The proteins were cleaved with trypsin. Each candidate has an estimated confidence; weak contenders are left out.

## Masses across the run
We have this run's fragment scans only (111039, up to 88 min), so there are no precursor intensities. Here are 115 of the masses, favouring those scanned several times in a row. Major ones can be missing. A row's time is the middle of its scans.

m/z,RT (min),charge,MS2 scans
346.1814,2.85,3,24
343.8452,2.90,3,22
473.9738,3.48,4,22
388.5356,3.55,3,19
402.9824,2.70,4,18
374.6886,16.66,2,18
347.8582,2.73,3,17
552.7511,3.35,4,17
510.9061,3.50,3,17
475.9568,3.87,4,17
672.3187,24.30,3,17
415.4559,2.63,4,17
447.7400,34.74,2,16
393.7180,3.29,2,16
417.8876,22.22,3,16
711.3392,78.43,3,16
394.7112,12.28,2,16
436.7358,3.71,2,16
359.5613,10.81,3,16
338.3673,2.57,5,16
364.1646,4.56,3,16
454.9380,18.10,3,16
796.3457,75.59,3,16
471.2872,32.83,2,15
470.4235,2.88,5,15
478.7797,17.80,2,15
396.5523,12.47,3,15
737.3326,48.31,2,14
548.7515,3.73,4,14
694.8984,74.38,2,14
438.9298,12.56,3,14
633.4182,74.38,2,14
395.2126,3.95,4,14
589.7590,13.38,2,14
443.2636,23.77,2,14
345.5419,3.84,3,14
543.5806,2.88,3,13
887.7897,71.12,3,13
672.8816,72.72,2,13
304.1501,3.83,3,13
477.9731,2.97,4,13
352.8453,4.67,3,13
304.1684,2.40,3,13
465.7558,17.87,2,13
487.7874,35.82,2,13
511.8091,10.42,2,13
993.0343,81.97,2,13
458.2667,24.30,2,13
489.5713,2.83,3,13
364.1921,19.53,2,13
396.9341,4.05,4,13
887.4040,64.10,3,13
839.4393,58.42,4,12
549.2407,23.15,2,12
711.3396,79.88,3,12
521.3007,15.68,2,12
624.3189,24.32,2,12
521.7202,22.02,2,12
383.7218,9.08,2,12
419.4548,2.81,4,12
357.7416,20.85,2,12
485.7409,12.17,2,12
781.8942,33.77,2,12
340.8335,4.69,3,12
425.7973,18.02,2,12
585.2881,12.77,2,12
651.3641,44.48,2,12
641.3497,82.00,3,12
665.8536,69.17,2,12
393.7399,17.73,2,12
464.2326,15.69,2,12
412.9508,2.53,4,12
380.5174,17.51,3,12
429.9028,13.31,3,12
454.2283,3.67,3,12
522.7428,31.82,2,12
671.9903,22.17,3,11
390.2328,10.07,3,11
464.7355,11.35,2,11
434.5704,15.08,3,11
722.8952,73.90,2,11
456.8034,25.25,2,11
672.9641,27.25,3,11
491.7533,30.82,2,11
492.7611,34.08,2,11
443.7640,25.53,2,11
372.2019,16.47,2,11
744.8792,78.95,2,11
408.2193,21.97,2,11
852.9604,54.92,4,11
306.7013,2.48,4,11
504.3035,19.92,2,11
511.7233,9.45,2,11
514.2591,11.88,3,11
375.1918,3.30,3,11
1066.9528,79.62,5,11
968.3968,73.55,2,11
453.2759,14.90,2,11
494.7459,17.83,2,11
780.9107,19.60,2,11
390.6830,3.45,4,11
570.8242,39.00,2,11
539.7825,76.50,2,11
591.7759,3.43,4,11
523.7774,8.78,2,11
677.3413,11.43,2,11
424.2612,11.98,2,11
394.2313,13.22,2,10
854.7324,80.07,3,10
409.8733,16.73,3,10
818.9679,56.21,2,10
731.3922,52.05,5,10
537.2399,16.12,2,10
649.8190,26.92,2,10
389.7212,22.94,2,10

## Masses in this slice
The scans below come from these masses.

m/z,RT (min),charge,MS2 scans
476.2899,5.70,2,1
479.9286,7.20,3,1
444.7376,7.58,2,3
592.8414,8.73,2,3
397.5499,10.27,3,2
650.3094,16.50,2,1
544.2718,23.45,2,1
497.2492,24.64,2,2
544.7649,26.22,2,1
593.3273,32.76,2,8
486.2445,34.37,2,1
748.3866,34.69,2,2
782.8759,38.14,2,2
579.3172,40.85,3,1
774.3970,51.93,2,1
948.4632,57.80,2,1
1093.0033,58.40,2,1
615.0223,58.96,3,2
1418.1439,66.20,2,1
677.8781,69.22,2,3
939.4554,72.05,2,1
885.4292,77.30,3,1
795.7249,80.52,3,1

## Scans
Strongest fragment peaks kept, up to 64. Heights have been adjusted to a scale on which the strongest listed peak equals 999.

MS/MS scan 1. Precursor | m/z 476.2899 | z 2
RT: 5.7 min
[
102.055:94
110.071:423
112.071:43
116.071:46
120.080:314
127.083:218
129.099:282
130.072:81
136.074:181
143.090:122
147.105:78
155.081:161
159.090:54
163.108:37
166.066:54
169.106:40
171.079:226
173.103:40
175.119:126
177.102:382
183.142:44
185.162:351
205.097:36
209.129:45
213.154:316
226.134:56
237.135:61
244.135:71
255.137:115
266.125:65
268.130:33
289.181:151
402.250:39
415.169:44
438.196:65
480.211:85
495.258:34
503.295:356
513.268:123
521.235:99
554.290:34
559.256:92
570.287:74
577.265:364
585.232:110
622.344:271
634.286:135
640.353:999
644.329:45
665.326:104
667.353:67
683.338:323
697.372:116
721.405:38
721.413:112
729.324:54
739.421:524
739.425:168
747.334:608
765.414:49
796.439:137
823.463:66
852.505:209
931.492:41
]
Leading candidate: VLVHTQVR (prob. 0.99)
Matched peaks:
[
102.055:94 "none"
110.071:423 "imm H"
112.071:43 "none"
116.071:46 "none"
120.080:314 "none"
127.083:218 "none"
129.099:282 "none"
130.072:81 "none"
136.074:181 "none"
143.090:122 "none"
147.105:78 "none"
155.081:161 "none"
159.090:54 "none"
163.108:37 "none"
166.066:54 "none"
169.106:40 "none"
171.079:226 "none"
173.103:40 "none"
175.119:126 "y1"
177.102:382 "none"
183.142:44 "none"
185.162:351 "none"
205.097:36 "none"
209.129:45 "none"
213.154:316 "none"
226.134:56 "none"
237.135:61 "none"
244.135:71 "none"
255.137:115 "none"
266.125:65 "none"
268.130:33 "none"
289.181:151 "none"
402.250:39 "y3"
415.169:44 "none"
438.196:65 "none"
480.211:85 "none"
495.258:34 "none"
503.295:356 "y4"
513.268:123 "none"
521.235:99 "none"
554.290:34 "none"
559.256:92 "none"
570.287:74 "none"
577.265:364 "none"
585.232:110 "none"
622.344:271 "y5-H2O"
634.286:135 "none"
640.353:999 "y5"
644.329:45 "none"
665.326:104 "none"
667.353:67 "none"
683.338:323 "none"
697.372:116 "none"
721.405:38 "none"
721.413:112 "y6-H2O"
729.324:54 "none"
739.421:524 "y6"
739.425:168 "none"
747.334:608 "none"
765.414:49 "none"
796.439:137 "none"
823.463:66 "none"
852.505:209 "y7"
931.492:41 "none"
]

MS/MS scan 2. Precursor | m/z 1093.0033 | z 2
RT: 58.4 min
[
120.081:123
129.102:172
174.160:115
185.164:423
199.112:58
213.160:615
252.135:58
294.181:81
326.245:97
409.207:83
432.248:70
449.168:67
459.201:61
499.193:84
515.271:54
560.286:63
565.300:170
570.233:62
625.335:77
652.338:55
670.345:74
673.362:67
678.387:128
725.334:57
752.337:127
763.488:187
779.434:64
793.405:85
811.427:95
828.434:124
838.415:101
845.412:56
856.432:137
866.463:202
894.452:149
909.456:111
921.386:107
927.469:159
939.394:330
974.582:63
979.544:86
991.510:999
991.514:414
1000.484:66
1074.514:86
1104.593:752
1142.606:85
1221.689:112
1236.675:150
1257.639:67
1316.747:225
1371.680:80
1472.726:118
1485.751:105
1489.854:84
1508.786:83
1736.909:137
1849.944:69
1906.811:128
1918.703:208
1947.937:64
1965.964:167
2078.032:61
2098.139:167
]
Leading candidate: FADDTYTNDYISTIGVDFK (prob. 0.90)
Matched peaks:
[
120.081:123 "imm F"
129.102:172 "y1-H2O"
174.160:115 "none"
185.164:423 "none"
199.112:58 "none"
213.160:615 "none"
252.135:58 "none"
294.181:81 "y2"
326.245:97 "none"
409.207:83 "y3"
432.248:70 "none"
449.168:67 "b4"
459.201:61 "none"
499.193:84 "none"
515.271:54 "none"
560.286:63 "none"
565.300:170 "y5"
570.233:62 "none"
625.335:77 "none"
652.338:55 "none"
670.345:74 "none"
673.362:67 "none"
678.387:128 "y6"
725.334:57 "none"
752.337:127 "none"
763.488:187 "none"
779.434:64 "y7"
793.405:85 "none"
811.427:95 "none"
828.434:124 "none"
838.415:101 "none"
845.412:56 "none"
856.432:137 "none"
866.463:202 "y8"
894.452:149 "none"
909.456:111 "none"
921.386:107 "none"
927.469:159 "none"
939.394:330 "none"
974.582:63 "none"
979.544:86 "y9"
991.510:999 "none"
991.514:414 "none"
1000.484:66 "none"
1074.514:86 "none"
1104.593:752 "none"
1142.606:85 "y10"
1221.689:112 "none"
1236.675:150 "none"
1257.639:67 "y11"
1316.747:225 "none"
1371.680:80 "y12"
1472.726:118 "y13"
1485.751:105 "none"
1489.854:84 "none"
1508.786:83 "none"
1736.909:137 "none"
1849.944:69 "none"
1906.811:128 "none"
1918.703:208 "none"
1947.937:64 "none"
1965.964:167 "none"
2078.032:61 "none"
2098.139:167 "none"
]

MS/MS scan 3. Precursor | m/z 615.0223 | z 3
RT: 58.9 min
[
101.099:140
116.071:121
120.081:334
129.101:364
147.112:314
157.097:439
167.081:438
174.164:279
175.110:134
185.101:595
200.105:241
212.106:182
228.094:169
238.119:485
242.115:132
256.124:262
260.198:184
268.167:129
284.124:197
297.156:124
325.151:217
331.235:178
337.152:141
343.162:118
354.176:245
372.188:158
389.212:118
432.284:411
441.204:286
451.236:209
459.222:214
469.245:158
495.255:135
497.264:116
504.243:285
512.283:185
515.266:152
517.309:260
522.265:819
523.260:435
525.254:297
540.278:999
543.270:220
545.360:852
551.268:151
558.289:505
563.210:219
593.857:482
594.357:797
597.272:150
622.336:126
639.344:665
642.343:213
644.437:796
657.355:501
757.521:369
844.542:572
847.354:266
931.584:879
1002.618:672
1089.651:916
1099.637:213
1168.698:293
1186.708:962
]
Leading candidate: QATASVVPSASSLVITALK (prob. 0.99)
Matched peaks:
[
101.099:140 "none"
116.071:121 "none"
120.081:334 "none"
129.101:364 "y1-H2O"
147.112:314 "y1"
157.097:439 "none"
167.081:438 "none"
174.164:279 "none"
175.110:134 "none"
185.101:595 "none"
200.105:241 "b2"
212.106:182 "none"
228.094:169 "none"
238.119:485 "none"
242.115:132 "none"
256.124:262 "none"
260.198:184 "y2"
268.167:129 "none"
284.124:197 "b3-NH3"
297.156:124 "none"
325.151:217 "none"
331.235:178 "y3"
337.152:141 "none"
343.162:118 "int(PSAS)"
354.176:245 "b4-H2O"
372.188:158 "b4"
389.212:118 "none"
432.284:411 "y4"
441.204:286 "b5-H2O"
451.236:209 "none"
459.222:214 "b5"
469.245:158 "none"
495.255:135 "none"
497.264:116 "none"
504.243:285 "none"
512.283:185 "none"
515.266:152 "none"
517.309:260 "none"
522.265:819 "none"
523.260:435 "none"
525.254:297 "none"
540.278:999 "b6-H2O"
543.270:220 "none"
545.360:852 "y5"
551.268:151 "none"
558.289:505 "b6"
563.210:219 "none"
593.857:482 "y12++"
594.357:797 "none"
597.272:150 "none"
622.336:126 "none"
639.344:665 "b7-H2O"
642.343:213 "none"
644.437:796 "y6"
657.355:501 "b7"
757.521:369 "y7"
844.542:572 "y8"
847.354:266 "none"
931.584:879 "y9"
1002.618:672 "y10"
1089.651:916 "y11"
1099.637:213 "none"
1168.698:293 "y12-H2O"
1186.708:962 "y12"
]

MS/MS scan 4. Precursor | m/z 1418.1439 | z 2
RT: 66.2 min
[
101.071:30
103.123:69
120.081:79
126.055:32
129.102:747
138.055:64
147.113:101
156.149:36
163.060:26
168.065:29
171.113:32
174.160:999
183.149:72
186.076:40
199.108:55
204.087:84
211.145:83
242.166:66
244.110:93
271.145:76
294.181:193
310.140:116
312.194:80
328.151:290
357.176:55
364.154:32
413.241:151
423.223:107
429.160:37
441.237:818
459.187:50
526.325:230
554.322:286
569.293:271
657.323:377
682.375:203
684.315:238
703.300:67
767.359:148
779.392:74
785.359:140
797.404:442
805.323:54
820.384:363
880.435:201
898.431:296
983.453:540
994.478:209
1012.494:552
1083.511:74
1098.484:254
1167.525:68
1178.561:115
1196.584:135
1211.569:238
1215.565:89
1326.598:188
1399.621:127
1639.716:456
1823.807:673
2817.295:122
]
Leading candidate: IPTEIQDTNPSPSEDLDYYSEFFK (prob. 0.98)
Matched peaks:
[
101.071:30 "imm Q"
103.123:69 "none"
120.081:79 "imm F"
126.055:32 "none"
129.102:747 "y1-H2O"
138.055:64 "none"
147.113:101 "y1"
156.149:36 "none"
163.060:26 "none"
168.065:29 "none"
171.113:32 "int(PT-CO)"
174.160:999 "none"
183.149:72 "a2"
186.076:40 "none"
199.108:55 "int(PT)"
204.087:84 "none"
211.145:83 "b2"
242.166:66 "none"
244.110:93 "none"
271.145:76 "none"
294.181:193 "y2"
310.140:116 "int(PTE-H2O)"
312.194:80 "b3"
328.151:290 "int(PTE)"
357.176:55 "int(IQD)"
364.154:32 "int(SEF)"
413.241:151 "a4"
423.223:107 "b4-H2O"
429.160:37 "int(PSED)"
441.237:818 "b4"
459.187:50 "int(QDTN)"
526.325:230 "a5"
554.322:286 "b5"
569.293:271 "int(PTEIQ)"
657.323:377 "y5"
682.375:203 "b6"
684.315:238 "none"
703.300:67 "none"
767.359:148 "none"
779.392:74 "b7-H2O"
785.359:140 "none"
797.404:442 "b7"
805.323:54 "none"
820.384:363 "y6"
880.435:201 "b8-H2O"
898.431:296 "none"
983.453:540 "y7"
994.478:209 "b9-H2O"
1012.494:552 "b9"
1083.511:74 "none"
1098.484:254 "y8"
1167.525:68 "none"
1178.561:115 "b11-H2O"
1196.584:135 "b11"
1211.569:238 "y9"
1215.565:89 "none"
1326.598:188 "y10"
1399.621:127 "none"
1639.716:456 "y13"
1823.807:673 "y15"
2817.295:122 "none"
]

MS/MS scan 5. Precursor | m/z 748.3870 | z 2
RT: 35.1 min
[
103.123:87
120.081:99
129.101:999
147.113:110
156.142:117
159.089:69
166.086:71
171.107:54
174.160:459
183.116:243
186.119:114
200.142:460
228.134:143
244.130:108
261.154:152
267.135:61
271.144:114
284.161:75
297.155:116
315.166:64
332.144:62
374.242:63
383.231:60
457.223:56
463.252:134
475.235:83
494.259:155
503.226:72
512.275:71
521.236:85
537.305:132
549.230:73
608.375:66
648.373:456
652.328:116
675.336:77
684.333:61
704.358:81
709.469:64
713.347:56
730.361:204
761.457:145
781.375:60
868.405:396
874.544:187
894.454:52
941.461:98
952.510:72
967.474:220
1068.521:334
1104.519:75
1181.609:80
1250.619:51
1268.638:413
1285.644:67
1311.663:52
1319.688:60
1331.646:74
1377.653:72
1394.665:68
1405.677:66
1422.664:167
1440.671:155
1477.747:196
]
Leading candidate: QVSLTVSEDYLNK (prob. 0.99)
Matched peaks:
[
103.123:87 "none"
120.081:99 "none"
129.101:999 "y1-H2O"
147.113:110 "y1"
156.142:117 "none"
159.089:69 "none"
166.086:71 "none"
171.107:54 "none"
174.160:459 "none"
183.116:243 "none"
186.119:114 "none"
200.142:460 "a2"
228.134:143 "b2"
244.130:108 "y2-NH3"
261.154:152 "y2"
267.135:61 "none"
271.144:114 "none"
284.161:75 "none"
297.155:116 "b3-H2O"
315.166:64 "b3"
332.144:62 "none"
374.242:63 "y3"
383.231:60 "none"
457.223:56 "none"
463.252:134 "none"
475.235:83 "y8-H2O++"
494.259:155 "none"
503.226:72 "none"
512.275:71 "b5-NH3"
521.236:85 "none"
537.305:132 "y4"
549.230:73 "none"
608.375:66 "none"
648.373:456 "none"
652.328:116 "y5"
675.336:77 "none"
684.333:61 "none"
704.358:81 "none"
709.469:64 "none"
713.347:56 "none"
730.361:204 "none"
761.457:145 "none"
781.375:60 "y6"
868.405:396 "y7"
874.544:187 "none"
894.454:52 "none"
941.461:98 "b9-H2O"
952.510:72 "none"
967.474:220 "y8"
1068.521:334 "y9"
1104.519:75 "b10-H2O"
1181.609:80 "y10"
1250.619:51 "y11-H2O"
1268.638:413 "y11"
1285.644:67 "none"
1311.663:52 "none"
1319.688:60 "none"
1331.646:74 "b12-H2O"
1377.653:72 "none"
1394.665:68 "none"
1405.677:66 "none"
1422.664:167 "none"
1440.671:155 "none"
1477.747:196 "none"
]

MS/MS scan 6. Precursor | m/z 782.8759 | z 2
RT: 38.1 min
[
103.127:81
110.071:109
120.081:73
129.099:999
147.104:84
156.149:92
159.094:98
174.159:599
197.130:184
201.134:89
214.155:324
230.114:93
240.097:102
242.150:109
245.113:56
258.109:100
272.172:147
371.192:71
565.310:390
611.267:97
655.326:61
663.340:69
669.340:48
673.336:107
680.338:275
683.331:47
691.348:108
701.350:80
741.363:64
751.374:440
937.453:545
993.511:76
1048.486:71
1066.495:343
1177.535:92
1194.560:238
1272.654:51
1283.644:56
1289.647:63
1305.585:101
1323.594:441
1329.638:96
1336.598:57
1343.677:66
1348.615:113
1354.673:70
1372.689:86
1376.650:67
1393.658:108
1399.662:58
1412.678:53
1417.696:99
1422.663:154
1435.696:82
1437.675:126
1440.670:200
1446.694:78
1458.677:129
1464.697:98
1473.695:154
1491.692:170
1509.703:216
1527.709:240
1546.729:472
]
Leading candidate: QIEQEWADGSFVR (prob. 0.99)
Matched peaks:
[
103.127:81 "none"
110.071:109 "none"
120.081:73 "imm F"
129.099:999 "none"
147.104:84 "none"
156.149:92 "none"
159.094:98 "imm W"
174.159:599 "none"
197.130:184 "none"
201.134:89 "none"
214.155:324 "a2"
230.114:93 "none"
240.097:102 "none"
242.150:109 "b2"
245.113:56 "none"
258.109:100 "none"
272.172:147 "none"
371.192:71 "b3"
565.310:390 "y5"
611.267:97 "b5-NH3"
655.326:61 "none"
663.340:69 "none"
669.340:48 "none"
673.336:107 "none"
680.338:275 "y6"
683.331:47 "none"
691.348:108 "none"
701.350:80 "none"
741.363:64 "none"
751.374:440 "y7"
937.453:545 "y8"
993.511:76 "none"
1048.486:71 "y9-H2O"
1066.495:343 "y9"
1177.535:92 "y10-NH3"
1194.560:238 "y10"
1272.654:51 "none"
1283.644:56 "none"
1289.647:63 "none"
1305.585:101 "y11-H2O"
1323.594:441 "y11"
1329.638:96 "none"
1336.598:57 "none"
1343.677:66 "none"
1348.615:113 "none"
1354.673:70 "none"
1372.689:86 "none"
1376.650:67 "none"
1393.658:108 "none"
1399.662:58 "none"
1412.678:53 "none"
1417.696:99 "none"
1422.663:154 "none"
1435.696:82 "none"
1437.675:126 "none"
1440.670:200 "none"
1446.694:78 "none"
1458.677:129 "none"
1464.697:98 "none"
1473.695:154 "none"
1491.692:170 "none"
1509.703:216 "none"
1527.709:240 "none"
1546.729:472 "none"
]

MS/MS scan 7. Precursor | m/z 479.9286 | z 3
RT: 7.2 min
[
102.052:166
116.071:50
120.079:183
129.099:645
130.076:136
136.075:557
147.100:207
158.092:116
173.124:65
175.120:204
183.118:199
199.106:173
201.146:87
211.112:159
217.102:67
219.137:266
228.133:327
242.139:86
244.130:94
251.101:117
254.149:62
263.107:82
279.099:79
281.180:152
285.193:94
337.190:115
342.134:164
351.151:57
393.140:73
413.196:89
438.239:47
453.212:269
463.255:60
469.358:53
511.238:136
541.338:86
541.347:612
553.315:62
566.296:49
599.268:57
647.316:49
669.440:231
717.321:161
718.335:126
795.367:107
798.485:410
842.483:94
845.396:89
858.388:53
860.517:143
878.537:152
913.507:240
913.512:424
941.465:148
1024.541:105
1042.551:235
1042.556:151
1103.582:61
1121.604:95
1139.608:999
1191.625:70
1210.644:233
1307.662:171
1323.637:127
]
Leading candidate: LNAPEN(+0.98)EKPAVVR (prob. 0.99)
Matched peaks:
[
102.052:166 "none"
116.071:50 "none"
120.079:183 "none"
129.099:645 "none"
130.076:136 "none"
136.075:557 "none"
147.100:207 "none"
158.092:116 "y1-NH3"
173.124:65 "none"
175.120:204 "y1"
183.118:199 "none"
199.106:173 "none"
201.146:87 "none"
211.112:159 "none"
217.102:67 "none"
219.137:266 "none"
228.133:327 "b2"
242.139:86 "none"
244.130:94 "none"
251.101:117 "none"
254.149:62 "none"
263.107:82 "none"
279.099:79 "none"
281.180:152 "none"
285.193:94 "none"
337.190:115 "none"
342.134:164 "none"
351.151:57 "none"
393.140:73 "none"
413.196:89 "none"
438.239:47 "none"
453.212:269 "none"
463.255:60 "none"
469.358:53 "none"
511.238:136 "none"
541.338:86 "none"
541.347:612 "y5"
553.315:62 "none"
566.296:49 "none"
599.268:57 "int(PEN(+0.98)EK)"
647.316:49 "none"
669.440:231 "y6"
717.321:161 "none"
718.335:126 "none"
795.367:107 "none"
798.485:410 "y7"
842.483:94 "none"
845.396:89 "none"
858.388:53 "none"
860.517:143 "none"
878.537:152 "none"
913.507:240 "none"
913.512:424 "y8"
941.465:148 "none"
1024.541:105 "y9-H2O"
1042.551:235 "y9"
1042.556:151 "none"
1103.582:61 "none"
1121.604:95 "y10-H2O"
1139.608:999 "y10"
1191.625:70 "none"
1210.644:233 "y11"
1307.662:171 "y12-NH3"
1323.637:127 "none"
]

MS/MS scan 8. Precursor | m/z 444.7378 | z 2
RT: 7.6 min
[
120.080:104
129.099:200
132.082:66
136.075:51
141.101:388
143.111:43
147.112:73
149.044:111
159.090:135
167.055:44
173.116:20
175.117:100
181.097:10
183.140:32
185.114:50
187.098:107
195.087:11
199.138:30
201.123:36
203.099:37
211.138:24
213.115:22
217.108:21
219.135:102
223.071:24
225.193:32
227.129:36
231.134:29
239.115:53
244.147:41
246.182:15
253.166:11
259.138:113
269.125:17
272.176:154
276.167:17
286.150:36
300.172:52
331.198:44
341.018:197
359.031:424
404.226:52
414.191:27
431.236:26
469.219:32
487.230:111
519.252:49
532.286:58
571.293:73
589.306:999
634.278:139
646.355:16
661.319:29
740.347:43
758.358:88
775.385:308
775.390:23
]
Leading candidate: LWGTQQR (prob. 0.99)
Matched peaks:
[
120.080:104 "none"
129.099:200 "none"
132.082:66 "none"
136.075:51 "none"
141.101:388 "none"
143.111:43 "none"
147.112:73 "none"
149.044:111 "none"
159.090:135 "imm W"
167.055:44 "none"
173.116:20 "none"
175.117:100 "y1"
181.097:10 "none"
183.140:32 "none"
185.114:50 "none"
187.098:107 "none"
195.087:11 "none"
199.138:30 "none"
201.123:36 "none"
203.099:37 "none"
211.138:24 "none"
213.115:22 "none"
217.108:21 "none"
219.135:102 "none"
223.071:24 "none"
225.193:32 "none"
227.129:36 "none"
231.134:29 "none"
239.115:53 "none"
244.147:41 "none"
246.182:15 "none"
253.166:11 "none"
259.138:113 "none"
269.125:17 "none"
272.176:154 "a2"
276.167:17 "none"
286.150:36 "y2-NH3"
300.172:52 "b2"
331.198:44 "none"
341.018:197 "none"
359.031:424 "none"
404.226:52 "none"
414.191:27 "none"
431.236:26 "y3"
469.219:32 "none"
487.230:111 "none"
519.252:49 "none"
532.286:58 "y4"
571.293:73 "y5-H2O"
589.306:999 "y5"
634.278:139 "none"
646.355:16 "none"
661.319:29 "none"
740.347:43 "none"
758.358:88 "y6-NH3"
775.385:308 "y6"
775.390:23 "none"
]

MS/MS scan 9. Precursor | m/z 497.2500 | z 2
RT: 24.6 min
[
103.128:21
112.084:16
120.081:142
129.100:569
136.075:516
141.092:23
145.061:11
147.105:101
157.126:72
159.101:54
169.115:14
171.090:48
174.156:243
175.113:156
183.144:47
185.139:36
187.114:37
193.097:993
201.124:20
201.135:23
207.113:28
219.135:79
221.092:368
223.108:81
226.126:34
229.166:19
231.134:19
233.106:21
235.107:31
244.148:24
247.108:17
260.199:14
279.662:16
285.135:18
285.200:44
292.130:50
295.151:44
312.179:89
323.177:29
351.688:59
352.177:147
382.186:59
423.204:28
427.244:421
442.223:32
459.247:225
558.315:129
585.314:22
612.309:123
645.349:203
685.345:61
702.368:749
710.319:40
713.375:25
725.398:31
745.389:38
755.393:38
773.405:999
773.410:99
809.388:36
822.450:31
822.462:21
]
Leading candidate: GYAGSVFHR (prob. 0.99)
Matched peaks:
[
103.128:21 "none"
112.084:16 "none"
120.081:142 "imm F"
129.100:569 "none"
136.075:516 "imm Y"
141.092:23 "none"
145.061:11 "int(GS)"
147.105:101 "none"
157.126:72 "none"
159.101:54 "none"
169.115:14 "none"
171.090:48 "none"
174.156:243 "none"
175.113:156 "none"
183.144:47 "none"
185.139:36 "none"
187.114:37 "none"
193.097:993 "a2"
201.124:20 "none"
201.135:23 "none"
207.113:28 "int(YA-CO)"
219.135:79 "none"
221.092:368 "b2"
223.108:81 "none"
226.126:34 "none"
229.166:19 "none"
231.134:19 "none"
233.106:21 "none"
235.107:31 "int(YA)"
244.148:24 "none"
247.108:17 "none"
260.199:14 "none"
279.662:16 "y4++"
285.135:18 "int(FH)"
285.200:44 "none"
292.130:50 "b3"
295.151:44 "y2-NH3"
312.179:89 "y2"
323.177:29 "y5++"
351.688:59 "y6++"
352.177:147 "none"
382.186:59 "none"
423.204:28 "none"
427.244:421 "none"
442.223:32 "y3-NH3"
459.247:225 "y3"
558.315:129 "y4"
585.314:22 "none"
612.309:123 "none"
645.349:203 "y5"
685.345:61 "y6-NH3"
702.368:749 "y6"
710.319:40 "none"
713.375:25 "none"
725.398:31 "none"
745.389:38 "none"
755.393:38 "y7-H2O"
773.405:999 "y7"
773.410:99 "none"
809.388:36 "none"
822.450:31 "none"
822.462:21 "none"
]

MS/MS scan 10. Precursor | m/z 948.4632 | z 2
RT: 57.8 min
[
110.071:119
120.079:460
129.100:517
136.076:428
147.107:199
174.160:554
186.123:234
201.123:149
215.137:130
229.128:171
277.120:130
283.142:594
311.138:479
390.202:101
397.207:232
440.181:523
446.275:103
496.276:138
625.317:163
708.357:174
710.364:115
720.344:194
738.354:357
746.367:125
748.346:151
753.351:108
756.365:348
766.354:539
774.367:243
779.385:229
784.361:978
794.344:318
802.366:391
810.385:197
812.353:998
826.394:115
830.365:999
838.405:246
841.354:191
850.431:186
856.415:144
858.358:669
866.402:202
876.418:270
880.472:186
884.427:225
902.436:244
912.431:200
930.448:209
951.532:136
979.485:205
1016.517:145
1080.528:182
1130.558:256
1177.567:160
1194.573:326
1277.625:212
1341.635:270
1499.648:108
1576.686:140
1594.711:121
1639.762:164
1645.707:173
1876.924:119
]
Leading candidate: YFELFNTEAAM(+15.99)DSIVK with an M+2 precursor (prob. 0.90)
Matched peaks:
[
110.071:119 "none"
120.079:460 "imm F"
129.100:517 "none"
136.076:428 "imm Y"
147.107:199 "none"
174.160:554 "none"
186.123:234 "none"
201.123:149 "none"
215.137:130 "none"
229.128:171 "none"
277.120:130 "none"
283.142:594 "a2"
311.138:479 "b2"
390.202:101 "int(FEL)"
397.207:232 "none"
440.181:523 "b3"
446.275:103 "none"
496.276:138 "none"
625.317:163 "none"
708.357:174 "y6"
710.364:115 "none"
720.344:194 "none"
738.354:357 "none"
746.367:125 "none"
748.346:151 "none"
753.351:108 "none"
756.365:348 "none"
766.354:539 "none"
774.367:243 "none"
779.385:229 "y7"
784.361:978 "none"
794.344:318 "none"
802.366:391 "none"
810.385:197 "none"
812.353:998 "none"
826.394:115 "none"
830.365:999 "none"
838.405:246 "none"
841.354:191 "none"
850.431:186 "y8"
856.415:144 "none"
858.358:669 "none"
866.402:202 "none"
876.418:270 "none"
880.472:186 "none"
884.427:225 "none"
902.436:244 "none"
912.431:200 "none"
930.448:209 "none"
951.532:136 "none"
979.485:205 "y9"
1016.517:145 "none"
1080.528:182 "y10"
1130.558:256 "none"
1177.567:160 "none"
1194.573:326 "y11"
1277.625:212 "none"
1341.635:270 "y12"
1499.648:108 "none"
1576.686:140 "none"
1594.711:121 "none"
1639.762:164 "none"
1645.707:173 "none"
1876.924:119 "none"
]

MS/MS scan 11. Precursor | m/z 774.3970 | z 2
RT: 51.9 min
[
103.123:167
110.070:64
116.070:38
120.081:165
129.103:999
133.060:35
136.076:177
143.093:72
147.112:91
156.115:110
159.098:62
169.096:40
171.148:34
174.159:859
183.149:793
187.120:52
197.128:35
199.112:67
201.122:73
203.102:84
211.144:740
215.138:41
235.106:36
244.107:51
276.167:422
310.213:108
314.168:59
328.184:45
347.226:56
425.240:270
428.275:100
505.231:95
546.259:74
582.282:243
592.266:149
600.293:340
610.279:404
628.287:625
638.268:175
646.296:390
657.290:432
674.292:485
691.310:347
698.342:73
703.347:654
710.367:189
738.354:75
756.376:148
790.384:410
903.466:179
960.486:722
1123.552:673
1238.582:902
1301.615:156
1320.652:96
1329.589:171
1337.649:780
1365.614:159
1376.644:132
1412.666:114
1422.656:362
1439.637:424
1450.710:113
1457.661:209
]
Leading candidate: PLVDYGIVWNDTR (prob. 0.99)
Matched peaks:
[
103.123:167 "none"
110.070:64 "none"
116.070:38 "none"
120.081:165 "none"
129.103:999 "none"
133.060:35 "none"
136.076:177 "imm Y"
143.093:72 "none"
147.112:91 "none"
156.115:110 "none"
159.098:62 "none"
169.096:40 "none"
171.148:34 "none"
174.159:859 "none"
183.149:793 "a2"
187.120:52 "none"
197.128:35 "none"
199.112:67 "none"
201.122:73 "none"
203.102:84 "none"
211.144:740 "b2"
215.138:41 "none"
235.106:36 "none"
244.107:51 "none"
276.167:422 "y2"
310.213:108 "b3"
314.168:59 "none"
328.184:45 "int(LVD)"
347.226:56 "none"
425.240:270 "b4"
428.275:100 "none"
505.231:95 "y4"
546.259:74 "none"
582.282:243 "none"
592.266:149 "none"
600.293:340 "none"
610.279:404 "none"
628.287:625 "none"
638.268:175 "none"
646.296:390 "none"
657.290:432 "none"
674.292:485 "y5-NH3"
691.310:347 "y5"
698.342:73 "none"
703.347:654 "none"
710.367:189 "none"
738.354:75 "none"
756.376:148 "none"
790.384:410 "y6"
903.466:179 "y7"
960.486:722 "y8"
1123.552:673 "y9"
1238.582:902 "y10"
1301.615:156 "none"
1320.652:96 "none"
1329.589:171 "none"
1337.649:780 "y11"
1365.614:159 "none"
1376.644:132 "none"
1412.666:114 "none"
1422.656:362 "none"
1439.637:424 "none"
1450.710:113 "none"
1457.661:209 "none"
]

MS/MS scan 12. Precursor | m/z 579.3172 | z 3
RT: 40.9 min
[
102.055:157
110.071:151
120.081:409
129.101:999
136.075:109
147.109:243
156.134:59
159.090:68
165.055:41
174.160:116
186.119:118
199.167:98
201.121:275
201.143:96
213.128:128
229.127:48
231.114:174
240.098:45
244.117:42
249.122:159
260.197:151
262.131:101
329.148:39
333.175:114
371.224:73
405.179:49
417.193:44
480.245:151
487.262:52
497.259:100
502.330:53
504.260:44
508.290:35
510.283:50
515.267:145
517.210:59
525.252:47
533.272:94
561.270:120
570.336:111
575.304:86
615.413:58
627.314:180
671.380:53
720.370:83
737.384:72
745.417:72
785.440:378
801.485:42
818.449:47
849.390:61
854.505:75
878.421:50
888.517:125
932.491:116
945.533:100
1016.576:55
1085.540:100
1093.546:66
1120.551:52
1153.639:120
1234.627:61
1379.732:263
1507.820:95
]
Leading candidate: DLKPEHQSWLIELK (prob. 0.99)
Matched peaks:
[
102.055:157 "imm E"
110.071:151 "imm H"
120.081:409 "none"
129.101:999 "y1-H2O"
136.075:109 "none"
147.109:243 "none"
156.134:59 "none"
159.090:68 "imm W"
165.055:41 "none"
174.160:116 "none"
186.119:118 "y3-H2O++"
199.167:98 "none"
201.121:275 "a2"
201.143:96 "none"
213.128:128 "none"
229.127:48 "none"
231.114:174 "none"
240.098:45 "none"
244.117:42 "none"
249.122:159 "none"
260.197:151 "y2"
262.131:101 "none"
329.148:39 "none"
333.175:114 "none"
371.224:73 "y3-H2O"
405.179:49 "none"
417.193:44 "none"
480.245:151 "none"
487.262:52 "none"
497.259:100 "none"
502.330:53 "y4"
504.260:44 "none"
508.290:35 "none"
510.283:50 "none"
515.267:145 "none"
517.210:59 "none"
525.252:47 "none"
533.272:94 "none"
561.270:120 "b9++"
570.336:111 "none"
575.304:86 "none"
615.413:58 "y5"
627.314:180 "none"
671.380:53 "none"
720.370:83 "b6"
737.384:72 "none"
745.417:72 "y12-H2O++"
785.440:378 "none"
801.485:42 "y6"
818.449:47 "none"
849.390:61 "none"
854.505:75 "none"
878.421:50 "none"
888.517:125 "y7"
932.491:116 "none"
945.533:100 "none"
1016.576:55 "y8"
1085.540:100 "none"
1093.546:66 "none"
1120.551:52 "none"
1153.639:120 "y9"
1234.627:61 "b10"
1379.732:263 "y11"
1507.820:95 "y12"
]

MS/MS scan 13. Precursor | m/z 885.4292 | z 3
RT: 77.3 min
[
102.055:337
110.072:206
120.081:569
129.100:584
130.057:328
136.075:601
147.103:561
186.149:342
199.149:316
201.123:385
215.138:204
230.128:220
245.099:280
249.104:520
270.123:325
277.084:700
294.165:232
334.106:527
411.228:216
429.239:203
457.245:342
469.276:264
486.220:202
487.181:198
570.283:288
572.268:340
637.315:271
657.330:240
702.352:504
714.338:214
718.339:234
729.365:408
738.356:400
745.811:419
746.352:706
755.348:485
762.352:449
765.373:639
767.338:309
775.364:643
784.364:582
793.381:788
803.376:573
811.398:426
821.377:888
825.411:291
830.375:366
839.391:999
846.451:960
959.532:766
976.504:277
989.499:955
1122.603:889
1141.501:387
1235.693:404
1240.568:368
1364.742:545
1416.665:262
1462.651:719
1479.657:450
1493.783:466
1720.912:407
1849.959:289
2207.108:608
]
Leading candidate: M(+15.99)EGLEDLENLEELYLSHNFITK with an M+1 precursor (prob. 0.99)
Matched peaks:
[
102.055:337 "imm E"
110.072:206 "imm H"
120.081:569 "imm F"
129.100:584 "none"
130.057:328 "none"
136.075:601 "imm Y"
147.103:561 "none"
186.149:342 "none"
199.149:316 "none"
201.123:385 "none"
215.138:204 "none"
230.128:220 "none"
245.099:280 "none"
249.104:520 "none"
270.123:325 "none"
277.084:700 "b2"
294.165:232 "none"
334.106:527 "b3"
411.228:216 "none"
429.239:203 "none"
457.245:342 "none"
469.276:264 "none"
486.220:202 "none"
487.181:198 "none"
570.283:288 "none"
572.268:340 "none"
637.315:271 "none"
657.330:240 "none"
702.352:504 "none"
714.338:214 "none"
718.339:234 "none"
729.365:408 "none"
738.356:400 "none"
745.811:419 "none"
746.352:706 "none"
755.348:485 "none"
762.352:449 "none"
765.373:639 "none"
767.338:309 "none"
775.364:643 "none"
784.364:582 "none"
793.381:788 "none"
803.376:573 "none"
811.398:426 "none"
821.377:888 "none"
825.411:291 "none"
830.375:366 "none"
839.391:999 "none"
846.451:960 "y7"
959.532:766 "y8"
976.504:277 "none"
989.499:955 "none"
1122.603:889 "y9"
1141.501:387 "none"
1235.693:404 "y10"
1240.568:368 "none"
1364.742:545 "y11"
1416.665:262 "none"
1462.651:719 "none"
1479.657:450 "none"
1493.783:466 "y12"
1720.912:407 "y14"
1849.959:289 "y15"
2207.108:608 "y18"
]

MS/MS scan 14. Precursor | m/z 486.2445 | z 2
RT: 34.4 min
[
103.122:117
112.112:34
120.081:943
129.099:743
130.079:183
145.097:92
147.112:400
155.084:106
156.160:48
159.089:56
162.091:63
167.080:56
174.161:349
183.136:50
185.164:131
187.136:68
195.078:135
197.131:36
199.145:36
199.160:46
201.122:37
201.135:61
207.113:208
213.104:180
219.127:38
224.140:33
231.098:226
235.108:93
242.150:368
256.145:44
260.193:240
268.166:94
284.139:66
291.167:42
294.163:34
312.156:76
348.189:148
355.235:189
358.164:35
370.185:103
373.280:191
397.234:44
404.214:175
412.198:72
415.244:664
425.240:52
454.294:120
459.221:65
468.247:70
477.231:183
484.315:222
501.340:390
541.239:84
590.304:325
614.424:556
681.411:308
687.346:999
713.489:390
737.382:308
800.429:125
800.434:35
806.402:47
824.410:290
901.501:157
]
Leading candidate: FSFLEGGSK (prob. 0.99)
Matched peaks:
[
103.122:117 "none"
112.112:34 "none"
120.081:943 "imm F"
129.099:743 "none"
130.079:183 "none"
145.097:92 "none"
147.112:400 "y1"
155.084:106 "none"
156.160:48 "none"
159.089:56 "none"
162.091:63 "none"
167.080:56 "none"
174.161:349 "none"
183.136:50 "none"
185.164:131 "none"
187.136:68 "none"
195.078:135 "none"
197.131:36 "none"
199.145:36 "none"
199.160:46 "none"
201.122:37 "none"
201.135:61 "none"
207.113:208 "a2"
213.104:180 "none"
219.127:38 "none"
224.140:33 "none"
231.098:226 "none"
235.108:93 "b2"
242.150:368 "none"
256.145:44 "none"
260.193:240 "none"
268.166:94 "none"
284.139:66 "none"
291.167:42 "y3"
294.163:34 "none"
312.156:76 "none"
348.189:148 "y4"
355.235:189 "none"
358.164:35 "none"
370.185:103 "none"
373.280:191 "none"
397.234:44 "none"
404.214:175 "none"
412.198:72 "none"
415.244:664 "none"
425.240:52 "none"
454.294:120 "none"
459.221:65 "y5-H2O"
468.247:70 "none"
477.231:183 "y5"
484.315:222 "none"
501.340:390 "none"
541.239:84 "none"
590.304:325 "y6"
614.424:556 "none"
681.411:308 "none"
687.346:999 "none"
713.489:390 "none"
737.382:308 "y7"
800.429:125 "none"
800.434:35 "none"
806.402:47 "y8-H2O"
824.410:290 "y8"
901.501:157 "none"
]

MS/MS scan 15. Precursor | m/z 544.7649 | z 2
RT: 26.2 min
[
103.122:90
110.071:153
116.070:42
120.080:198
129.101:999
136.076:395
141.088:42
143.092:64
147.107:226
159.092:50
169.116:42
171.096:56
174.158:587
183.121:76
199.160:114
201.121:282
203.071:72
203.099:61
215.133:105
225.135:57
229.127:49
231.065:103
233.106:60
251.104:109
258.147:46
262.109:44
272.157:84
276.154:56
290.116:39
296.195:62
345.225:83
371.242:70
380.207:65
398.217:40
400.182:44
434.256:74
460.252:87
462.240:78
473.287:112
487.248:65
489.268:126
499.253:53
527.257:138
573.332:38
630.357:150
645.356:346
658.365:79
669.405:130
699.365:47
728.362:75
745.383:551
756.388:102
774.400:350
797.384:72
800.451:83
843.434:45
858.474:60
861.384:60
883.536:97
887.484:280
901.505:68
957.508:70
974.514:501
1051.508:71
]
Leading candidate: DDLN(+0.98)GLDVAR (prob. 0.90)
Matched peaks:
[
103.122:90 "none"
110.071:153 "none"
116.070:42 "none"
120.080:198 "none"
129.101:999 "none"
136.076:395 "none"
141.088:42 "none"
143.092:64 "none"
147.107:226 "none"
159.092:50 "none"
169.116:42 "none"
171.096:56 "none"
174.158:587 "none"
183.121:76 "none"
199.160:114 "none"
201.121:282 "none"
203.071:72 "none"
203.099:61 "none"
215.133:105 "none"
225.135:57 "none"
229.127:49 "y2-NH3"
231.065:103 "b2"
233.106:60 "none"
251.104:109 "none"
258.147:46 "none"
262.109:44 "none"
272.157:84 "none"
276.154:56 "none"
290.116:39 "none"
296.195:62 "none"
345.225:83 "y3"
371.242:70 "none"
380.207:65 "none"
398.217:40 "none"
400.182:44 "none"
434.256:74 "none"
460.252:87 "y4"
462.240:78 "none"
473.287:112 "none"
487.248:65 "y9++"
489.268:126 "none"
499.253:53 "none"
527.257:138 "none"
573.332:38 "y5"
630.357:150 "y6"
645.356:346 "none"
658.365:79 "none"
669.405:130 "none"
699.365:47 "none"
728.362:75 "y7-NH3"
745.383:551 "y7"
756.388:102 "none"
774.400:350 "none"
797.384:72 "none"
800.451:83 "none"
843.434:45 "none"
858.474:60 "y8"
861.384:60 "none"
883.536:97 "none"
887.484:280 "none"
901.505:68 "none"
957.508:70 "none"
974.514:501 "none"
1051.508:71 "none"
]

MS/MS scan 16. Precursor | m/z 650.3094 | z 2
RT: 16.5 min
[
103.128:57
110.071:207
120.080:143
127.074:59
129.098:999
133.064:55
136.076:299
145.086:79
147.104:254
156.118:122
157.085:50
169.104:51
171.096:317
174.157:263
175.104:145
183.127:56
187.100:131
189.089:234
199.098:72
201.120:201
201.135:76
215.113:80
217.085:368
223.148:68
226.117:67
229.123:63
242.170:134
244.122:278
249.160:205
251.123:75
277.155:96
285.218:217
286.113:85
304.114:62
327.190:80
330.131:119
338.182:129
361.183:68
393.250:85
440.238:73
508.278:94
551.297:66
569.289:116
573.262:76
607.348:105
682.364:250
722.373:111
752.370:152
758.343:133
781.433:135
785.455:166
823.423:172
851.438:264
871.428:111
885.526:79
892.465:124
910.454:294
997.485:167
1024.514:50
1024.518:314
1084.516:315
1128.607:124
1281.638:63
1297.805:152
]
Leading candidate: DVDVIANPDGER (prob. 0.75); alternatively something unlisted (prob. 0.25)
Matched peaks:
[
103.128:57 "none"
110.071:207 "none"
120.080:143 "none"
127.074:59 "none"
129.098:999 "none"
133.064:55 "none"
136.076:299 "none"
145.086:79 "none"
147.104:254 "none"
156.118:122 "none"
157.085:50 "none"
169.104:51 "none"
171.096:317 "none"
174.157:263 "none"
175.104:145 "none"
183.127:56 "none"
187.100:131 "none"
189.089:234 "none"
199.098:72 "none"
201.120:201 "none"
201.135:76 "none"
215.113:80 "none"
217.085:368 "none"
223.148:68 "none"
226.117:67 "none"
229.123:63 "none"
242.170:134 "none"
244.122:278 "none"
249.160:205 "none"
251.123:75 "none"
277.155:96 "none"
285.218:217 "none"
286.113:85 "none"
304.114:62 "none"
327.190:80 "none"
330.131:119 "b3"
338.182:129 "none"
361.183:68 "y3"
393.250:85 "none"
440.238:73 "none"
508.278:94 "none"
551.297:66 "none"
569.289:116 "none"
573.262:76 "y5"
607.348:105 "none"
682.364:250 "none"
722.373:111 "none"
752.370:152 "none"
758.343:133 "y7"
781.433:135 "none"
785.455:166 "none"
823.423:172 "none"
851.438:264 "none"
871.428:111 "y8"
885.526:79 "none"
892.465:124 "none"
910.454:294 "none"
997.485:167 "none"
1024.514:50 "none"
1024.518:314 "none"
1084.516:315 "none"
1128.607:124 "none"
1281.638:63 "none"
1297.805:152 "none"
]
Probable co-eluting peptide: YLDQVLEHQR [z=2] - b2 277.16 | y3 440.24 | y5 682.36 | y6 781.43 | y8 1024.52

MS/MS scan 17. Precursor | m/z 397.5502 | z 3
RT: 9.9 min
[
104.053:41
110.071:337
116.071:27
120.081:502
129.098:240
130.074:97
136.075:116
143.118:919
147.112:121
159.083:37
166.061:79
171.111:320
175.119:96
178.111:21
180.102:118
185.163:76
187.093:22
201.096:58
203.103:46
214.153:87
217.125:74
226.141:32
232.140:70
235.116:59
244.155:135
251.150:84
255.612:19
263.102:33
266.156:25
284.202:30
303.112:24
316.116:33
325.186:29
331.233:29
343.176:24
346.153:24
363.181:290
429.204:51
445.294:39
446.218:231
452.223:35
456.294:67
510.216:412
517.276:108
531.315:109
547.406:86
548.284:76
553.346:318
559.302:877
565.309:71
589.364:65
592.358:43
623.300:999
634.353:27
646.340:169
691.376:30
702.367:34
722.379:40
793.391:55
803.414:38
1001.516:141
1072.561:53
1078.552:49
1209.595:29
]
Leading candidate: IQRAVLM(+15.99)MGR (prob. 0.90)
Matched peaks:
[
104.053:41 "imm M"
110.071:337 "none"
116.071:27 "none"
120.081:502 "none"
129.098:240 "none"
130.074:97 "none"
136.075:116 "none"
143.118:919 "none"
147.112:121 "none"
159.083:37 "none"
166.061:79 "none"
171.111:320 "none"
175.119:96 "y1"
178.111:21 "none"
180.102:118 "none"
185.163:76 "none"
187.093:22 "none"
201.096:58 "none"
203.103:46 "none"
214.153:87 "a2"
217.125:74 "none"
226.141:32 "b4-H2O++"
232.140:70 "y2"
235.116:59 "none"
244.155:135 "none"
251.150:84 "none"
255.612:19 "y4++"
263.102:33 "none"
266.156:25 "none"
284.202:30 "none"
303.112:24 "none"
316.116:33 "none"
325.186:29 "none"
331.233:29 "none"
343.176:24 "none"
346.153:24 "y3-NH3"
363.181:290 "y3"
429.204:51 "none"
445.294:39 "none"
446.218:231 "y4-CH4SO"
452.223:35 "none"
456.294:67 "none"
510.216:412 "y4"
517.276:108 "none"
531.315:109 "none"
547.406:86 "none"
548.284:76 "none"
553.346:318 "none"
559.302:877 "y5-CH4SO"
565.309:71 "none"
589.364:65 "none"
592.358:43 "none"
623.300:999 "y5"
634.353:27 "none"
646.340:169 "none"
691.376:30 "none"
702.367:34 "none"
722.379:40 "none"
793.391:55 "none"
803.414:38 "none"
1001.516:141 "none"
1072.561:53 "none"
1078.552:49 "none"
1209.595:29 "none"
]

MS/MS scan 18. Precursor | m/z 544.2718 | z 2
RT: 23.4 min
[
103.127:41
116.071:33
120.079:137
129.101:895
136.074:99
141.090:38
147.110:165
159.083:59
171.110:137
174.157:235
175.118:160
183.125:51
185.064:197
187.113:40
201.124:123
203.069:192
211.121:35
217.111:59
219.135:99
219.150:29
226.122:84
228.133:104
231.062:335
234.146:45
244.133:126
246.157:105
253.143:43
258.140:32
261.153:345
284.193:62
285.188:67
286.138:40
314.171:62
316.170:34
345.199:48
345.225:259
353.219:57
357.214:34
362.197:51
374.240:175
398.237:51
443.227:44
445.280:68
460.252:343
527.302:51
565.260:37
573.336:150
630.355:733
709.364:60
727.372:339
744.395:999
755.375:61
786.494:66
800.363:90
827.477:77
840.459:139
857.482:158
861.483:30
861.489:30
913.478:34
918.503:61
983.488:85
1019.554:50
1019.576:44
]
Compared with scan 15, this peptide measures about 0.99 Da lighter. Shared peaks include that scan's b2, y3, y4, y5 and y6. Shifted by that mass: scan 15's y7 to 744.40, y8 to 857.48.
Leading candidate: DDLNGLDVAR (prob. 0.99)
Matched peaks:
[
103.127:41 "none"
116.071:33 "none"
120.079:137 "none"
129.101:895 "none"
136.074:99 "none"
141.090:38 "none"
147.110:165 "none"
159.083:59 "none"
171.110:137 "none"
174.157:235 "none"
175.118:160 "y1"
183.125:51 "none"
185.064:197 "none"
187.113:40 "none"
201.124:123 "none"
203.069:192 "a2"
211.121:35 "none"
217.111:59 "none"
219.135:99 "none"
219.150:29 "none"
226.122:84 "none"
228.133:104 "int(LN)"
231.062:335 "b2"
234.146:45 "none"
244.133:126 "none"
246.157:105 "y2"
253.143:43 "none"
258.140:32 "none"
261.153:345 "none"
284.193:62 "none"
285.188:67 "none"
286.138:40 "int(GLD)"
314.171:62 "none"
316.170:34 "none"
345.199:48 "none"
345.225:259 "y3"
353.219:57 "none"
357.214:34 "none"
362.197:51 "none"
374.240:175 "none"
398.237:51 "int(LNGL)"
443.227:44 "y4-NH3"
445.280:68 "none"
460.252:343 "y4"
527.302:51 "none"
565.260:37 "none"
573.336:150 "y5"
630.355:733 "y6"
709.364:60 "none"
727.372:339 "y7-NH3"
744.395:999 "y7"
755.375:61 "none"
786.494:66 "none"
800.363:90 "none"
827.477:77 "none"
840.459:139 "y8-NH3"
857.482:158 "y8"
861.483:30 "none"
861.489:30 "none"
913.478:34 "none"
918.503:61 "none"
983.488:85 "none"
1019.554:50 "none"
1019.576:44 "none"
]

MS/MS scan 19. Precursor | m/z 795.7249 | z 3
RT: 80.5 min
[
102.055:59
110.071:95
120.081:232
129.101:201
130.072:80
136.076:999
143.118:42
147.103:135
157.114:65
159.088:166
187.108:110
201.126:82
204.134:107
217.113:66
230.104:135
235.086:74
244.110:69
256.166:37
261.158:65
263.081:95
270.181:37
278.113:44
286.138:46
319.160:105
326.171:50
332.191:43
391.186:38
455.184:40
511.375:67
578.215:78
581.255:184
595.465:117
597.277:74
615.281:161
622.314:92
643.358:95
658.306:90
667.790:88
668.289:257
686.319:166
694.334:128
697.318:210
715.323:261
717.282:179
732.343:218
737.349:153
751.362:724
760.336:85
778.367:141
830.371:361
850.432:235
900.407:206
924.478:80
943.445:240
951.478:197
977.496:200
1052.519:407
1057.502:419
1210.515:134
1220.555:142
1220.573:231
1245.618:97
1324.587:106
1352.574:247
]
Leading candidate: FTHDTDILNYLTTVGLFDDGK (prob. 0.99)
Matched peaks:
[
102.055:59 "none"
110.071:95 "imm H"
120.081:232 "imm F"
129.101:201 "y1-H2O"
130.072:80 "none"
136.076:999 "imm Y"
143.118:42 "none"
147.103:135 "none"
157.114:65 "none"
159.088:166 "none"
187.108:110 "y2-NH3"
201.126:82 "none"
204.134:107 "y2"
217.113:66 "none"
230.104:135 "none"
235.086:74 "none"
244.110:69 "none"
256.166:37 "none"
261.158:65 "int(LF)"
263.081:95 "none"
270.181:37 "int(VGL)"
278.113:44 "int(NY)"
286.138:46 "none"
319.160:105 "y3"
326.171:50 "none"
332.191:43 "none"
391.186:38 "none"
455.184:40 "int(THDT)"
511.375:67 "none"
578.215:78 "none"
581.255:184 "y5"
595.465:117 "none"
597.277:74 "none"
615.281:161 "none"
622.314:92 "none"
643.358:95 "none"
658.306:90 "none"
667.790:88 "none"
668.289:257 "none"
686.319:166 "none"
694.334:128 "y6"
697.318:210 "none"
715.323:261 "none"
717.282:179 "b6"
732.343:218 "none"
737.349:153 "none"
751.362:724 "y7"
760.336:85 "none"
778.367:141 "none"
830.371:361 "b7"
850.432:235 "y8"
900.407:206 "none"
924.478:80 "none"
943.445:240 "b8"
951.478:197 "y9"
977.496:200 "none"
1052.519:407 "y10"
1057.502:419 "b9"
1210.515:134 "none"
1220.555:142 "b10"
1220.573:231 "none"
1245.618:97 "none"
1324.587:106 "none"
1352.574:247 "none"
]

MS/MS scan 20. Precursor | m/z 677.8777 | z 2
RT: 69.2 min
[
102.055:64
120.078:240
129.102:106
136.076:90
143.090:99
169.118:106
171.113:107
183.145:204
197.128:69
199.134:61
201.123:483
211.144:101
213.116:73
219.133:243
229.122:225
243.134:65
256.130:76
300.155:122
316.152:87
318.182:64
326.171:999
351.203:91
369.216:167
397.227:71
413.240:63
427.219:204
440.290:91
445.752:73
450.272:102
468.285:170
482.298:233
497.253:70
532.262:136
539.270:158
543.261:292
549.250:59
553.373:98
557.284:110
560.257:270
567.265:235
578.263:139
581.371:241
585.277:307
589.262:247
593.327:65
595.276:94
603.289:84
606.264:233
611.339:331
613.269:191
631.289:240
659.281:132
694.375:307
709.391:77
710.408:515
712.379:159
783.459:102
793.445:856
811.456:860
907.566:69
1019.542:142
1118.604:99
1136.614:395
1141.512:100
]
Leading candidate: VPASLLETPIDLS (prob. 0.99)
Matched peaks:
[
102.055:64 "imm E"
120.078:240 "none"
129.102:106 "none"
136.076:90 "none"
143.090:99 "none"
169.118:106 "none"
171.113:107 "none"
183.145:204 "none"
197.128:69 "b2"
199.134:61 "none"
201.123:483 "y2-H2O"
211.144:101 "none"
213.116:73 "none"
219.133:243 "y2"
229.122:225 "none"
243.134:65 "none"
256.130:76 "int(PAS)"
300.155:122 "none"
316.152:87 "y3-H2O"
318.182:64 "none"
326.171:999 "int(PID)"
351.203:91 "none"
369.216:167 "int(PASL)"
397.227:71 "none"
413.240:63 "none"
427.219:204 "int(TPID)"
440.290:91 "a5"
445.752:73 "none"
450.272:102 "b5-H2O"
468.285:170 "b5"
482.298:233 "int(PASLL)"
497.253:70 "none"
532.262:136 "none"
539.270:158 "none"
543.261:292 "none"
549.250:59 "none"
553.373:98 "a6"
557.284:110 "none"
560.257:270 "none"
567.265:235 "none"
578.263:139 "none"
581.371:241 "b6"
585.277:307 "none"
589.262:247 "none"
593.327:65 "none"
595.276:94 "none"
603.289:84 "none"
606.264:233 "none"
611.339:331 "int(PASLLE)"
613.269:191 "none"
631.289:240 "none"
659.281:132 "none"
694.375:307 "none"
709.391:77 "none"
710.408:515 "b7"
712.379:159 "none"
783.459:102 "a8"
793.445:856 "b8-H2O"
811.456:860 "b8"
907.566:69 "none"
1019.542:142 "none"
1118.604:99 "b11-H2O"
1136.614:395 "b11"
1141.512:100 "none"
]

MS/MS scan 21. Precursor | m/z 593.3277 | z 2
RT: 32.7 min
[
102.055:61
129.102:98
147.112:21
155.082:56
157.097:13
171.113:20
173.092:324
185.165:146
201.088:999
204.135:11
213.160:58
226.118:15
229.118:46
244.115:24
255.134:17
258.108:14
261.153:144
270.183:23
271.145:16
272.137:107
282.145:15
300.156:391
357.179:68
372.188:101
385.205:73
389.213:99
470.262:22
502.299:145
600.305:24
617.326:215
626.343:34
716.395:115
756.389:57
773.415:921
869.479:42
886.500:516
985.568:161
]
Leading candidate: AEVLGVDLQNK (prob. 0.99)
Matched peaks:
[
102.055:61 "imm E"
129.102:98 "y1-H2O"
147.112:21 "y1"
155.082:56 "none"
157.097:13 "int(GV)"
171.113:20 "int(LG)"
173.092:324 "a2"
185.165:146 "int(VL-CO)"
201.088:999 "b2"
204.135:11 "none"
213.160:58 "int(VL)"
226.118:15 "none"
229.118:46 "int(EV)"
244.115:24 "none"
255.134:17 "none"
258.108:14 "none"
261.153:144 "y2"
270.183:23 "int(VLG)"
271.145:16 "none"
272.137:107 "none"
282.145:15 "b3-H2O"
300.156:391 "b3"
357.179:68 "int(DLQ)"
372.188:101 "y3-NH3"
385.205:73 "int(LGVD)"
389.213:99 "y3"
470.262:22 "b5"
502.299:145 "y4"
600.305:24 "y5-NH3"
617.326:215 "y5"
626.343:34 "none"
716.395:115 "y6"
756.389:57 "y7-NH3"
773.415:921 "y7"
869.479:42 "y8-NH3"
886.500:516 "y8"
985.568:161 "y9"
]

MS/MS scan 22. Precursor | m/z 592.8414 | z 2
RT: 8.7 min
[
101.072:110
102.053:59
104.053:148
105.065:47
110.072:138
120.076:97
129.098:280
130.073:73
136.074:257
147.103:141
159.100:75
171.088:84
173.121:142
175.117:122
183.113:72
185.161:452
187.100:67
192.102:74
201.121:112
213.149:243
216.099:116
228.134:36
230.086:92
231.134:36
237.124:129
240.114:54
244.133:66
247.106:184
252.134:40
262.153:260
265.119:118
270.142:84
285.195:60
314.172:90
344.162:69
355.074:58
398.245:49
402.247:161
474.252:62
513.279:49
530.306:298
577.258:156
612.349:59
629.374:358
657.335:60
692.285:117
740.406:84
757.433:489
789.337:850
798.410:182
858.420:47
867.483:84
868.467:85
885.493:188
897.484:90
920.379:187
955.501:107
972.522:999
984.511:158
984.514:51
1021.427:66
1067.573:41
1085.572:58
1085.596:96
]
Leading candidate: VLSQQVQGGIR (prob. 0.99)
Matched peaks:
[
101.072:110 "imm Q"
102.053:59 "none"
104.053:148 "none"
105.065:47 "none"
110.072:138 "none"
120.076:97 "none"
129.098:280 "none"
130.073:73 "none"
136.074:257 "none"
147.103:141 "none"
159.100:75 "none"
171.088:84 "none"
173.121:142 "none"
175.117:122 "y1"
183.113:72 "none"
185.161:452 "none"
187.100:67 "none"
192.102:74 "none"
201.121:112 "none"
213.149:243 "none"
216.099:116 "none"
228.134:36 "int(GGI)"
230.086:92 "none"
231.134:36 "none"
237.124:129 "none"
240.114:54 "none"
244.133:66 "none"
247.106:184 "none"
252.134:40 "none"
262.153:260 "none"
265.119:118 "none"
270.142:84 "none"
285.195:60 "none"
314.172:90 "none"
344.162:69 "none"
355.074:58 "none"
398.245:49 "none"
402.247:161 "y4"
474.252:62 "none"
513.279:49 "y5-NH3"
530.306:298 "y5"
577.258:156 "none"
612.349:59 "y6-NH3"
629.374:358 "y6"
657.335:60 "none"
692.285:117 "none"
740.406:84 "y7-NH3"
757.433:489 "y7"
789.337:850 "none"
798.410:182 "none"
858.420:47 "none"
867.483:84 "none"
868.467:85 "y8-NH3"
885.493:188 "y8"
897.484:90 "b9"
920.379:187 "none"
955.501:107 "y9-NH3"
972.522:999 "y9"
984.511:158 "none"
984.514:51 "none"
1021.427:66 "none"
1067.573:41 "none"
1085.572:58 "none"
1085.596:96 "none"
]

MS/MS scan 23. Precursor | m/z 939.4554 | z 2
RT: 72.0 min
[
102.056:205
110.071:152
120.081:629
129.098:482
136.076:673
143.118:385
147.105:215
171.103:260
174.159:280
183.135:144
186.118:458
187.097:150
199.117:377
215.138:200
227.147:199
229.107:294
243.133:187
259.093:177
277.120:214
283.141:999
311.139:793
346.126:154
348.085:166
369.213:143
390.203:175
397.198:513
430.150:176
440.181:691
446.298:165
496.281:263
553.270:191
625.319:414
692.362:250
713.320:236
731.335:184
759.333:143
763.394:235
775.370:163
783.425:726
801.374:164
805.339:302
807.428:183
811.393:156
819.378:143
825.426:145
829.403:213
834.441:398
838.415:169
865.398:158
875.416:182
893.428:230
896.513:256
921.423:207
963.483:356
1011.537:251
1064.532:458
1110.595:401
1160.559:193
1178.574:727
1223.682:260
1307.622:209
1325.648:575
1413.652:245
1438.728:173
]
Leading candidate: YFELFNTEAAMDSIVK (prob. 0.99)
Matched peaks:
[
102.056:205 "imm E"
110.071:152 "none"
120.081:629 "imm F"
129.098:482 "none"
136.076:673 "imm Y"
143.118:385 "none"
147.105:215 "none"
171.103:260 "none"
174.159:280 "none"
183.135:144 "none"
186.118:458 "none"
187.097:150 "none"
199.117:377 "none"
215.138:200 "int(EL-CO)"
227.147:199 "none"
229.107:294 "none"
243.133:187 "int(EL)"
259.093:177 "none"
277.120:214 "int(FE)"
283.141:999 "a2"
311.139:793 "b2"
346.126:154 "none"
348.085:166 "none"
369.213:143 "none"
390.203:175 "int(FEL)"
397.198:513 "none"
430.150:176 "none"
440.181:691 "b3"
446.298:165 "y4"
496.281:263 "none"
553.270:191 "b4"
625.319:414 "none"
692.362:250 "y6"
713.320:236 "none"
731.335:184 "none"
759.333:143 "none"
763.394:235 "none"
775.370:163 "none"
783.425:726 "none"
801.374:164 "none"
805.339:302 "none"
807.428:183 "none"
811.393:156 "none"
819.378:143 "none"
825.426:145 "none"
829.403:213 "none"
834.441:398 "y8"
838.415:169 "none"
865.398:158 "none"
875.416:182 "none"
893.428:230 "none"
896.513:256 "none"
921.423:207 "none"
963.483:356 "y9"
1011.537:251 "none"
1064.532:458 "y10"
1110.595:401 "none"
1160.559:193 "y11-H2O"
1178.574:727 "y11"
1223.682:260 "none"
1307.622:209 "y12-H2O"
1325.648:575 "y12"
1413.652:245 "none"
1438.728:173 "y13"
]

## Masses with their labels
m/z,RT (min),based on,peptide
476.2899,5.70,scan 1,VLVHTQVR
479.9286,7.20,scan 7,LNAPEN(+0.98)EKPAVVR
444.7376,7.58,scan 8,LWGTQQR
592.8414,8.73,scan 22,VLSQQVQGGIR
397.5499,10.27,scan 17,IQRAVLM(+15.99)MGR
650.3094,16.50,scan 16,DVDVIANPDGER (uncertain)
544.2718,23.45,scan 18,DDLNGLDVAR
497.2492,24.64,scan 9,GYAGSVFHR
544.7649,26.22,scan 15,DDLN(+0.98)GLDVAR
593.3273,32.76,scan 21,AEVLGVDLQNK
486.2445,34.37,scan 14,FSFLEGGSK
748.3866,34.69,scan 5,QVSLTVSEDYLNK
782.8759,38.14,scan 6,QIEQEWADGSFVR
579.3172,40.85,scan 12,DLKPEHQSWLIELK
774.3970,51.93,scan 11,PLVDYGIVWNDTR
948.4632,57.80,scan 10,YFELFNTEAAM(+15.99)DSIVK with an M+2 precursor
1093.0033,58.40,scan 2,FADDTYTNDYISTIGVDFK
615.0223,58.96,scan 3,QATASVVPSASSLVITALK
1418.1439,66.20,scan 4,IPTEIQDTNPSPSEDLDYYSEFFK
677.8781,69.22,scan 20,VPASLLETPIDLS
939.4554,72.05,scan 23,YFELFNTEAAMDSIVK
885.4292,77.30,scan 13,M(+15.99)EGLEDLENLEELYLSHNFITK with an M+1 precursor
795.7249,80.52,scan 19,FTHDTDILNYLTTVGLFDDGK